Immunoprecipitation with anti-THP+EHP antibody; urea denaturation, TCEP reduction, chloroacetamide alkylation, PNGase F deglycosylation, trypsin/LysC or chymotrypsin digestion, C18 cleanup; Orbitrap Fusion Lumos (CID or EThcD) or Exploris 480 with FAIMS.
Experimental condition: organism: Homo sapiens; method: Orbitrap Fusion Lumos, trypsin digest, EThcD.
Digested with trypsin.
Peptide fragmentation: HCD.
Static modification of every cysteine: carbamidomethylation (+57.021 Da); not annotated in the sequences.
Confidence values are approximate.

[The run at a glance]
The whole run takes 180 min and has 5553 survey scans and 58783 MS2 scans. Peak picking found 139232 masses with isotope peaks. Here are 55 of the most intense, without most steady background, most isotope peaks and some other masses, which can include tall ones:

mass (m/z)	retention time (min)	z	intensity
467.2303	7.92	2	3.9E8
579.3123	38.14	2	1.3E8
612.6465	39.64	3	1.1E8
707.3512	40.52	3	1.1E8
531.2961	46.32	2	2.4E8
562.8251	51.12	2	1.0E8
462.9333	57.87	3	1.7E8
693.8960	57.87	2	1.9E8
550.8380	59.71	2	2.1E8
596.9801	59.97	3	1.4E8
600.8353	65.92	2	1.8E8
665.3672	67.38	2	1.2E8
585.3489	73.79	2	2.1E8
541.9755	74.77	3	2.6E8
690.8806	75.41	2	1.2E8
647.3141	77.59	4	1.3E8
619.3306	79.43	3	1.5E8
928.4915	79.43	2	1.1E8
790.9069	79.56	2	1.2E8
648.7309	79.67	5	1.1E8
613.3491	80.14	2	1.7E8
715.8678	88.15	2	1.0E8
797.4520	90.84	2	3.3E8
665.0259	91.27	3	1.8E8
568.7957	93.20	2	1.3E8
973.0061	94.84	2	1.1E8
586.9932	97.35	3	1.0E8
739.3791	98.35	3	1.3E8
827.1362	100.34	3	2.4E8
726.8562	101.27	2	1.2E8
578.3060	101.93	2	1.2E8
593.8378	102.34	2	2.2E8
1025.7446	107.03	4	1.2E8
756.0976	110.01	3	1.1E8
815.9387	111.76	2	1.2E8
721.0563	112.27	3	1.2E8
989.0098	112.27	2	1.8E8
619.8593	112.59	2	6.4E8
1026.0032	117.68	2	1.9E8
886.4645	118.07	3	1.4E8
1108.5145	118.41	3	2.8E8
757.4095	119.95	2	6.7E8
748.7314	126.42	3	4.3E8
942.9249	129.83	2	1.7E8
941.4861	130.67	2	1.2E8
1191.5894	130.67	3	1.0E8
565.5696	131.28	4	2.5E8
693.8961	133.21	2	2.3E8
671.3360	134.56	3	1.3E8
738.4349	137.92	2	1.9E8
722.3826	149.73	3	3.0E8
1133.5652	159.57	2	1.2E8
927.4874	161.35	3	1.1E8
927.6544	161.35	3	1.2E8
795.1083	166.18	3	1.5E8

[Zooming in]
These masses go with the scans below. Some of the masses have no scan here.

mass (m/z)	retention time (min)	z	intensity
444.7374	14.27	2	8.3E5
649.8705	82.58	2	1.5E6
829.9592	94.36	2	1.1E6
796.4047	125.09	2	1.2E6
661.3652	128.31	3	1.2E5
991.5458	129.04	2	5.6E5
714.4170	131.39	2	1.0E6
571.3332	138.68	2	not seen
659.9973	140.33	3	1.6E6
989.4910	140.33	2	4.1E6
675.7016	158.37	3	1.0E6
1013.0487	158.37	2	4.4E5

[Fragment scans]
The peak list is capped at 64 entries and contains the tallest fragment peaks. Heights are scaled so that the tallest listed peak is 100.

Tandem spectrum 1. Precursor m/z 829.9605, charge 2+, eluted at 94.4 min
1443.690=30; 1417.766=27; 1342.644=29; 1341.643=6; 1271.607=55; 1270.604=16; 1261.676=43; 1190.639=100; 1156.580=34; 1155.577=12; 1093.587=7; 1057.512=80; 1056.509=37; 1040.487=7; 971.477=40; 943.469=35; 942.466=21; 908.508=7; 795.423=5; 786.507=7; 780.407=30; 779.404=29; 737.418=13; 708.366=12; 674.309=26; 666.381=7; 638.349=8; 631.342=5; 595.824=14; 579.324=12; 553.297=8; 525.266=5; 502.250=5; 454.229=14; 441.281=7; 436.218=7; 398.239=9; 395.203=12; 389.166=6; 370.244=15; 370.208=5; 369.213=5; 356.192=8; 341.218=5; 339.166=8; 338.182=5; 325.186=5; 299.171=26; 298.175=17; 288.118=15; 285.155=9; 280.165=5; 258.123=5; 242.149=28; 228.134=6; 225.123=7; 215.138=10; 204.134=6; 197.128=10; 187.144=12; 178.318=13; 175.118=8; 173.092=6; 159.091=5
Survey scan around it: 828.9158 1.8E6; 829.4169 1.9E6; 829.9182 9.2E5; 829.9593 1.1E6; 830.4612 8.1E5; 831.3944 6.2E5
Top candidate: LQGVAPGQLELVSYGK - near certain, 99%
Fragment matches:
  204.134 y2
  454.229 y4
  553.297 y5
  666.381 y6
  795.423 y7
  908.508 y8
  1093.587 y10
  1190.639 y11
  595.824 y11^2
  1261.676 y12
  631.342 y12^2
  1417.766 y14
  242.149 b2
  299.171 b3
  398.239 b4
  436.218 y4-18
  225.123 b2-17
  370.244 a4
  228.134 int GVA
  285.155 int QGV
  325.186 int GVAP
  356.192 int QGVA
  525.266 int PGQLE
  638.349 int PGQLEL

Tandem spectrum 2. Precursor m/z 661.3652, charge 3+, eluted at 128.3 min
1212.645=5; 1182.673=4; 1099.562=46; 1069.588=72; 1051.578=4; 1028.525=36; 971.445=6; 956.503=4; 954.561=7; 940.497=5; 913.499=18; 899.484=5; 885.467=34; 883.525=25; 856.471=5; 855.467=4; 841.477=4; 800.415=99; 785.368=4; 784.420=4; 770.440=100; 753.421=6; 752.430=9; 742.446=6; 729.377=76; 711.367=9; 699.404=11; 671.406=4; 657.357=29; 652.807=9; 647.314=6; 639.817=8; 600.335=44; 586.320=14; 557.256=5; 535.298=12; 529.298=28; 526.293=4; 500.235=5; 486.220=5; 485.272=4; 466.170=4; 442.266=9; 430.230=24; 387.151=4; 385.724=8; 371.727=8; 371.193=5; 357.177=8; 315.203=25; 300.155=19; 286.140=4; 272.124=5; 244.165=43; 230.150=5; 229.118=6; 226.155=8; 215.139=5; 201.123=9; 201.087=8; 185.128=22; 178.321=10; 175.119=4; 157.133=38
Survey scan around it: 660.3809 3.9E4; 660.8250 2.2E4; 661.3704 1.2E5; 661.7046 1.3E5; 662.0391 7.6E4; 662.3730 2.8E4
Top candidate: AITKDQLIADLAEAVDAPK - toss-up, 50%; or ALTKDQLIADLAEAVDAPK - toss-up, 50%
Fragment matches for the leading candidate:
  244.165 y2
  315.203 y3
  430.230 y4
  600.335 y6
  729.377 y7
  800.415 y8
  913.499 y9
  1028.525 y10
  1099.562 y11
  1212.645 y12
  899.484 y17^2
  185.128 b2
  529.298 b5
  657.357 b6
  770.440 b7
  385.724 b7^2
  883.525 b8
  442.266 b8^2
  954.561 b9
  1069.588 b10
  535.298 b10^2
  1182.673 b11
  226.155 y2-18
  711.367 y7-18
  752.430 b7-18
  753.421 b7-17
  1051.578 b10-18
  526.293 b10-18^2
  157.133 a2
  742.446 a7
  201.087 int AE
  201.123 int DL-28
  215.139 int IT
  229.118 int DL
  230.150 int TK
  272.124 int AEA
  286.140 int AVD
  300.155 int IAD
  357.177 int DQL
  371.193 int ADLA
  485.272 int KDQL

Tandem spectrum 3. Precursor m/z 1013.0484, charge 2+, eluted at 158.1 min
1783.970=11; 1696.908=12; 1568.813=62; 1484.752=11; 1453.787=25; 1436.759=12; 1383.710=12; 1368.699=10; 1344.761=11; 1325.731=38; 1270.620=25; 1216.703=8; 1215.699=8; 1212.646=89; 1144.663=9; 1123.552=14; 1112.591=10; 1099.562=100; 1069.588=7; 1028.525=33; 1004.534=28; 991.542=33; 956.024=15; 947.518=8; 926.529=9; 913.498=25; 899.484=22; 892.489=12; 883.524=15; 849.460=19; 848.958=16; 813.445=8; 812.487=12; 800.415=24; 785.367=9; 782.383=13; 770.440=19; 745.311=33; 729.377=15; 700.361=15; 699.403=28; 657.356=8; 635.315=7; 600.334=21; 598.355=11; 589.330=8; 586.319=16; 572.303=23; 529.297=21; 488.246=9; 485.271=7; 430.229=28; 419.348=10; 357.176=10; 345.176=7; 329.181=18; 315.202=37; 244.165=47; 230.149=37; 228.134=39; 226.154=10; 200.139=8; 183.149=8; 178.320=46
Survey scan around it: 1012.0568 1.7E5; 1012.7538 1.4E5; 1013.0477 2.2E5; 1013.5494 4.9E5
Top candidate: (carb)-AITKDQLIADLAEAVDAPK - toss-up, 45%; or (carb)-ALTKDQLIADLAEAVDAPK - toss-up, 45%
Fragment matches for the leading candidate:
  244.165 y2
  315.202 y3
  430.229 y4
  529.297 y5
  600.334 y6
  729.377 y7
  800.415 y8
  913.498 y9
  1028.525 y10
  1099.562 y11
  1212.646 y12
  1325.731 y13
  1453.787 y14
  1568.813 y15
  1696.908 y16
  848.958 y16^2
  899.484 y17^2
  956.024 y18^2
  228.134 b2
  329.181 b3
  572.303 b5
  700.361 b6
  813.445 b7
  926.529 b8
  1112.591 b10
  226.154 y2-18
  1436.759 y14-17
  947.518 y18-17^2
  200.139 a2
  1004.534 parent-17^2
  230.149 int TK
  345.176 int TKD
  357.176 int DQL
  485.271 int KDQL
  849.460 y16^2 iso1

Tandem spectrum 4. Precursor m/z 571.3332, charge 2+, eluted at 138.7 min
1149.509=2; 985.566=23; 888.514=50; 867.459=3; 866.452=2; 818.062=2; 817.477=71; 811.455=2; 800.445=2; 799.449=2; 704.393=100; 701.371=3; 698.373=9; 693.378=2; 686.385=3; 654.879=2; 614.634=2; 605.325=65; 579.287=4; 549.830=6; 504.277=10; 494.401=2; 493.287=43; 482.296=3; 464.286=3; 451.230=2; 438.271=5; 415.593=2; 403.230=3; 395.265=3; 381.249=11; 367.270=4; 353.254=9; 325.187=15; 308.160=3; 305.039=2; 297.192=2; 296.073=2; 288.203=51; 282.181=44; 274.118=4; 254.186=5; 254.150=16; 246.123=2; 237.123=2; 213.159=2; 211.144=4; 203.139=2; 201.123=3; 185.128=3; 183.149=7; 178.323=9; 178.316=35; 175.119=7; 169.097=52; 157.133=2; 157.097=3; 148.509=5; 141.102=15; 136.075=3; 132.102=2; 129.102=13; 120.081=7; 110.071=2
Top candidate: (carb)-LPAIVTTDLR - very likely, 85%; or another sequence or form - long shot, 15%
Fragment matches:
  175.119 y1
  288.203 y2
  403.230 y3
  504.277 y4
  605.325 y5
  704.393 y6
  817.477 y7
  888.514 y8
  985.566 y9
  493.287 y9^2
  157.097 b1
  254.150 b2
  325.187 b3
  438.271 b4
  686.385 y6-18
  800.445 y7-17
  129.102 a1
  297.192 a3
  141.102 int PA-28
  157.133 int AI-28
  169.097 int PA
  185.128 int AI
  201.123 int VT
  213.159 int IV
  282.181 int PAI
  381.249 int PAIV
  482.296 int PAIVT

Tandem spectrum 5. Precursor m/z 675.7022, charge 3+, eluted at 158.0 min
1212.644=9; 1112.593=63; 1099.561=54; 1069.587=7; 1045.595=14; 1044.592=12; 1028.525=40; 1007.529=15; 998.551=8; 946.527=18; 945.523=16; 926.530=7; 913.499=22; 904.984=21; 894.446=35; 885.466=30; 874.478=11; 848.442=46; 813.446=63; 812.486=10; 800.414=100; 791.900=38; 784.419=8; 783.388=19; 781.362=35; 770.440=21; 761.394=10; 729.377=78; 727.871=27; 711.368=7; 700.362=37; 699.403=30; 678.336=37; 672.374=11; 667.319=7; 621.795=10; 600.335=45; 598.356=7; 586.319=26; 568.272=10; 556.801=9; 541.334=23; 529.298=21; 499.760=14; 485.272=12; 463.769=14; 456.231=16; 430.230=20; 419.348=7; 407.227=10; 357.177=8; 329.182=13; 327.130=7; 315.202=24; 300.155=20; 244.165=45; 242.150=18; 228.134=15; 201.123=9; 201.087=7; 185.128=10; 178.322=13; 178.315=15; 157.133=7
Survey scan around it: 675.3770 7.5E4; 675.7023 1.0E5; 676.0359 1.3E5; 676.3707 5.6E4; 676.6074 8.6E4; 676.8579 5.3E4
Top candidate: (carb)-AITKDQLIADLAEAVDAPK - toss-up, 40%; or (carb)-ALTKDQLIADLAEAVDAPK - toss-up, 40%; or another sequence or form - long shot, 20%
Fragment matches for the leading candidate:
  244.165 y2
  315.202 y3
  430.230 y4
  529.298 y5
  600.335 y6
  729.377 y7
  800.414 y8
  913.499 y9
  1028.525 y10
  1099.561 y11
  1212.644 y12
  228.134 b2
  329.182 b3
  700.362 b6
  813.446 b7
  407.227 b7^2
  926.530 b8
  463.769 b8^2
  1112.593 b10
  556.801 b10^2
  711.368 y7-18
  783.388 y8-17
  157.133 int IA-28
  185.128 int IA
  201.087 int AE
  242.150 int QL
  300.155 int IAD
  357.177 int DQL
  485.272 int KDQL

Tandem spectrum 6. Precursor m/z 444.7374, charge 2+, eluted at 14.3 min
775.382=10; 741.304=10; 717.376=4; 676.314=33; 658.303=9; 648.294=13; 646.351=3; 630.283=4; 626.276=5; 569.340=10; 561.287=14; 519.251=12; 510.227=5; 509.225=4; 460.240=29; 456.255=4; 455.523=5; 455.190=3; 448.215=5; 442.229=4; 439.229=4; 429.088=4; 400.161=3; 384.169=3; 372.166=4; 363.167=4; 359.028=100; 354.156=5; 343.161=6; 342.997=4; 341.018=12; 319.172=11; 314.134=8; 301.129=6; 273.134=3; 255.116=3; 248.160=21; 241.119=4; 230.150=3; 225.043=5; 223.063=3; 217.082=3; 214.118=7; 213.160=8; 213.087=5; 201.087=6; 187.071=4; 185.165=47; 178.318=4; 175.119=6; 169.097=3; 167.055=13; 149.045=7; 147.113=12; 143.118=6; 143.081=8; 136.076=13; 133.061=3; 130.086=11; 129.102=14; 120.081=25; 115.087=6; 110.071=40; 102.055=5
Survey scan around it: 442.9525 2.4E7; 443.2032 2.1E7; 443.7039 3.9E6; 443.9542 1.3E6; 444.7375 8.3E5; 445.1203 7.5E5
Top candidate: LVDTPDTK - near certain, 99%
Fragment matches:
  147.113 y1
  248.160 y2
  460.240 y4
  561.287 y5
  676.314 y6
  775.382 y7
  213.160 b2
  129.102 y1-18
  130.086 y1-17
  230.150 y2-18
  442.229 y4-18
  658.303 y6-18
  185.165 a2
  314.134 int DTP
Likely also present: KQAQILEAEGSR/3 at m/z 443.91, with y1 175.119, y3 319.172, y4 448.215, b4 456.255, y5 519.251, b5 569.340, y6 648.294

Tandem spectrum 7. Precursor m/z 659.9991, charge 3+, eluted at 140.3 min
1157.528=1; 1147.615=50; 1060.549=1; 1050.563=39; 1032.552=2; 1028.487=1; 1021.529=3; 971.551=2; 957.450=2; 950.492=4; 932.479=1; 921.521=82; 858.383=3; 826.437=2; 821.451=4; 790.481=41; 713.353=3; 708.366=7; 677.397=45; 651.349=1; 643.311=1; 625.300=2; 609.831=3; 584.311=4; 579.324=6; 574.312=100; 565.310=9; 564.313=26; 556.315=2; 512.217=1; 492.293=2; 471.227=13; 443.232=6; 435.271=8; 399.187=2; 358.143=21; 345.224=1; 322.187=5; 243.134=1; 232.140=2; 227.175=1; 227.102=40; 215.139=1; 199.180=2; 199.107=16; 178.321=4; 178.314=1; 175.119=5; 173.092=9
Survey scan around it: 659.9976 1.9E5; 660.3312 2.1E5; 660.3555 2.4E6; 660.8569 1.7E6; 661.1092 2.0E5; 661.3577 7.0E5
Top candidate: LLDEESGNVAELESFIGR - very likely, 90%
Fragment matches:
  175.119 y1
  232.140 y2
  345.224 y3
  492.293 y4
  579.324 y5
  708.366 y6
  821.451 y7
  950.492 y8
  1021.529 y9
  227.175 b2
  858.383 b8
  957.450 b9
  1028.487 b10
  1157.528 b11
  932.479 y8-18
  199.180 a2
Likely also present: TAPEMLIELFR/2 at m/z 660.36, with b2 173.092, y2 322.187, b4 399.187, y3 435.271, y4 564.313, b6 643.311, y5 677.397, y6 790.481, y7 921.521, y8 1050.563, y9 1147.615

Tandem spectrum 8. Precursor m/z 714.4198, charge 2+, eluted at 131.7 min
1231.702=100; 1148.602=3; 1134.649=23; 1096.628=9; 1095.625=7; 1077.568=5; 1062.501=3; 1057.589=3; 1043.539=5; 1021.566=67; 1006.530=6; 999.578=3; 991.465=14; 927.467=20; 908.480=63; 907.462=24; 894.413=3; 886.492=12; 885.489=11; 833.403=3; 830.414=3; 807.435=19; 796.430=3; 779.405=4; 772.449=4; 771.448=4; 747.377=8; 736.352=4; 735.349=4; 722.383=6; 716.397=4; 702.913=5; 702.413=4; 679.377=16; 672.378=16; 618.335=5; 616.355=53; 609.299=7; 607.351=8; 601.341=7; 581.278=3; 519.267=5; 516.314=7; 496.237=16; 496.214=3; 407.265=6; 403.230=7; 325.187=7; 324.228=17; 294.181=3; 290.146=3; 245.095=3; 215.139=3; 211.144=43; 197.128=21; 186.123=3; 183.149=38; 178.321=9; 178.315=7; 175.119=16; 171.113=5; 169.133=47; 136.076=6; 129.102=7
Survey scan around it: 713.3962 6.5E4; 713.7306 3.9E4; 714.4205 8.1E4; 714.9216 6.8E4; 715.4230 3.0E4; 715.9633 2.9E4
Top candidate: PVPLLTQYLLDR - near certain, 99%
Fragment matches:
  175.119 y1
  290.146 y2
  403.230 y3
  516.314 y4
  679.377 y5
  807.435 y6
  908.480 y7
  1021.566 y8
  1134.649 y9
  1231.702 y10
  616.355 y10^2
  197.128 b2
  294.181 b3
  407.265 b4
  607.351 y10-18^2
  169.133 a2
  183.149 int PL-28
  211.144 int PL
  215.139 int LT
  324.228 int PLL
  716.397 int PLLTQY
  136.076 imm. Y

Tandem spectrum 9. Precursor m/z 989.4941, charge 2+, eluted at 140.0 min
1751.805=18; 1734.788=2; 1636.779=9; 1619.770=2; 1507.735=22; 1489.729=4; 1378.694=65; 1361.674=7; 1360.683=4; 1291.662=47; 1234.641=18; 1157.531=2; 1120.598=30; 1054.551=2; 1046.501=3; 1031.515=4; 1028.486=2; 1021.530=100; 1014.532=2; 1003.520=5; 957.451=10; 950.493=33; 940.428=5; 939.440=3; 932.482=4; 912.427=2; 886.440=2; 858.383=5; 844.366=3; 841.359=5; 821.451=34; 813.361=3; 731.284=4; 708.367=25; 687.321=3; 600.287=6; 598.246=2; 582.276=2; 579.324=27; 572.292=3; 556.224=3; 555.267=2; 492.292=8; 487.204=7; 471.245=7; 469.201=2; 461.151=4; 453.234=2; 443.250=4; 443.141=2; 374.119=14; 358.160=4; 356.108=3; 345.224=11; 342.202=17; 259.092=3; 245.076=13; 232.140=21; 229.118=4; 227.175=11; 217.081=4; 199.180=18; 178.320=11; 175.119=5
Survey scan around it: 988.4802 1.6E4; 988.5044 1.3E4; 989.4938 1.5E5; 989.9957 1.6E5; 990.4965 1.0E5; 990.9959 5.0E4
The same neutral mass as scan 7, at another charge and at about the same time. Shared peaks include that scan's y2, y3, y4, y5, y6, y7, y8 and y9.
Top candidate: LLDEESGNVAELESFIGR - near certain, 99%
Fragment matches:
  175.119 y1
  232.140 y2
  345.224 y3
  492.292 y4
  579.324 y5
  708.367 y6
  821.451 y7
  950.493 y8
  1021.530 y9
  1120.598 y10
  1234.641 y11
  1291.662 y12
  1378.694 y13
  1507.735 y14
  1636.779 y15
  1751.805 y16
  227.175 b2
  342.202 b3
  471.245 b4
  600.287 b5
  687.321 b6
  858.383 b8
  957.451 b9
  1028.486 b10
  1157.531 b11
  932.482 y8-18
  1003.520 y9-18
  1360.683 y13-18
  1361.674 y13-17
  1489.729 y14-18
  1734.788 y16-17
  453.234 b4-18
  582.276 b5-18
  841.359 b8-17
  939.440 b9-18
  940.428 b9-17
  199.180 a2
  443.250 a4
  572.292 a5
  217.081 int ES
  229.118 int LD
  245.076 int DE
  259.092 int EE
  356.108 int DEE-18
  358.160 int LDE
  374.119 int DEE
  461.151 int DEES
  487.204 int LDEE

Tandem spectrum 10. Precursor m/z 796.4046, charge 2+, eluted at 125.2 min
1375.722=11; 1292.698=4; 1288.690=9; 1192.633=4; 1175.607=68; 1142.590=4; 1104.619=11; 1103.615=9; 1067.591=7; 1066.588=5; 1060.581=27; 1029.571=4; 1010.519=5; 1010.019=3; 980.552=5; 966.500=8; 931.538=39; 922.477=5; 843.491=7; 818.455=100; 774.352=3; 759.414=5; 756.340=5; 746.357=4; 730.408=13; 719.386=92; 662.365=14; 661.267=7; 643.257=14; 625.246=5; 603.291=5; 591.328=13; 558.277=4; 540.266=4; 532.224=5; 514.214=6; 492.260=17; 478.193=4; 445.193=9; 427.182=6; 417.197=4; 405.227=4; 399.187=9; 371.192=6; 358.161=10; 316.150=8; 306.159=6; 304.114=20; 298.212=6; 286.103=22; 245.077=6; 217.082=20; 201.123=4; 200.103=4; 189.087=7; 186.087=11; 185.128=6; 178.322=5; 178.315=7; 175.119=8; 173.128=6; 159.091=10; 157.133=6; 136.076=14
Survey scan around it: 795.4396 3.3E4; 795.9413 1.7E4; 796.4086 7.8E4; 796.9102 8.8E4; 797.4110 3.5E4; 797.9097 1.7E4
Top candidate: SESIDEIVGAVSVMR - near certain, 99%
Fragment matches:
  175.119 y1
  306.159 y2
  405.227 y3
  492.260 y4
  591.328 y5
  662.365 y6
  719.386 y7
  818.455 y8
  931.538 y9
  1060.581 y10
  1175.607 y11
  1288.690 y12
  1375.722 y13
  217.082 b2
  304.114 b3
  417.197 b4
  532.224 b5
  661.267 b6
  774.352 b7
  286.103 b3-18
  399.187 b4-18
  514.214 b5-18
  643.257 b6-18
  756.340 b7-18
  189.087 a2
  746.357 a7
  173.128 int SI-28
  201.123 int SI
  245.077 int DE
  316.150 int SID
  358.161 int IDE
  445.193 int ESID

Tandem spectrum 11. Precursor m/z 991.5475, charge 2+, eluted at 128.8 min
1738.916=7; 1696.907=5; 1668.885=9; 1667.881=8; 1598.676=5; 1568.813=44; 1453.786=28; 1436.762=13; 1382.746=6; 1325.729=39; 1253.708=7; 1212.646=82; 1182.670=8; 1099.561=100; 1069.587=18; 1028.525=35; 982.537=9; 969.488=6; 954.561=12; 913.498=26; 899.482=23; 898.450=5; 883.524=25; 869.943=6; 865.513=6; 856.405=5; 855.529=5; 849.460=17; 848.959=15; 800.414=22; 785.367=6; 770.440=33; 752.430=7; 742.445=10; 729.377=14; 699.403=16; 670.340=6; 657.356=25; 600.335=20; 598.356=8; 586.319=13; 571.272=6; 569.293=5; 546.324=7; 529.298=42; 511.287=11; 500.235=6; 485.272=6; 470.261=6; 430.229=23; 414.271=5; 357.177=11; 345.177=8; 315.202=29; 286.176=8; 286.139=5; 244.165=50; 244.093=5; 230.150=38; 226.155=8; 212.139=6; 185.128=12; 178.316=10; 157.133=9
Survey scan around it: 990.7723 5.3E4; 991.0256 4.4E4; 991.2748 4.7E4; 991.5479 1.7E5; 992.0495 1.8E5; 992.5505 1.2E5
Top candidate: AITKDQLIADLAEAVDAPK - toss-up, 50%; or ALTKDQLIADLAEAVDAPK - toss-up, 50%
Fragment matches for the leading candidate:
  244.165 y2
  315.202 y3
  430.229 y4
  600.335 y6
  729.377 y7
  800.414 y8
  913.498 y9
  1028.525 y10
  1099.561 y11
  1212.646 y12
  1325.729 y13
  1568.813 y15
  1696.907 y16
  848.959 y16^2
  899.482 y17^2
  185.128 b2
  286.176 b3
  414.271 b4
  529.298 b5
  657.356 b6
  770.440 b7
  883.524 b8
  954.561 b9
  1069.587 b10
  1182.670 b11
  1253.708 b12
  1382.746 b13
  1453.786 b14
  1667.881 b16
  1738.916 b17
  226.155 y2-18
  511.287 b5-18
  752.430 b7-18
  865.513 b8-18
  1436.762 b14-17
  157.133 a2
  742.445 a7
  855.529 a8
  982.537 parent-18^2
  212.139 int TK-18
  230.150 int TK
  244.093 int DQ
  286.139 int AVD
  345.177 int TKD
  357.177 int DQL
  470.261 int DQLI
  485.272 int KDQL
  849.460 y16^2 iso1
  1668.885 b16 iso1

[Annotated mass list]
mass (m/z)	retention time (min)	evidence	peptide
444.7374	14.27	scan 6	LVDTPDTK
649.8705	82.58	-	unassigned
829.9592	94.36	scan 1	LQGVAPGQLELVSYGK
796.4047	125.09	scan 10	SESIDEIVGAVSVMR
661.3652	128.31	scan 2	AITKDQLIADLAEAVDAPK (I or L uncertain)
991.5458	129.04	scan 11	AITKDQLIADLAEAVDAPK (I or L uncertain)
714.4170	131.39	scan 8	PVPLLTQYLLDR
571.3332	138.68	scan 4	(carb)-LPAIVTTDLR
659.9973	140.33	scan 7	LLDEESGNVAELESFIGR
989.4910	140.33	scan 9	LLDEESGNVAELESFIGR
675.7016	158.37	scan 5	(carb)-AITKDQLIADLAEAVDAPK (only a guess)
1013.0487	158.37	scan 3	(carb)-AITKDQLIADLAEAVDAPK (I or L uncertain)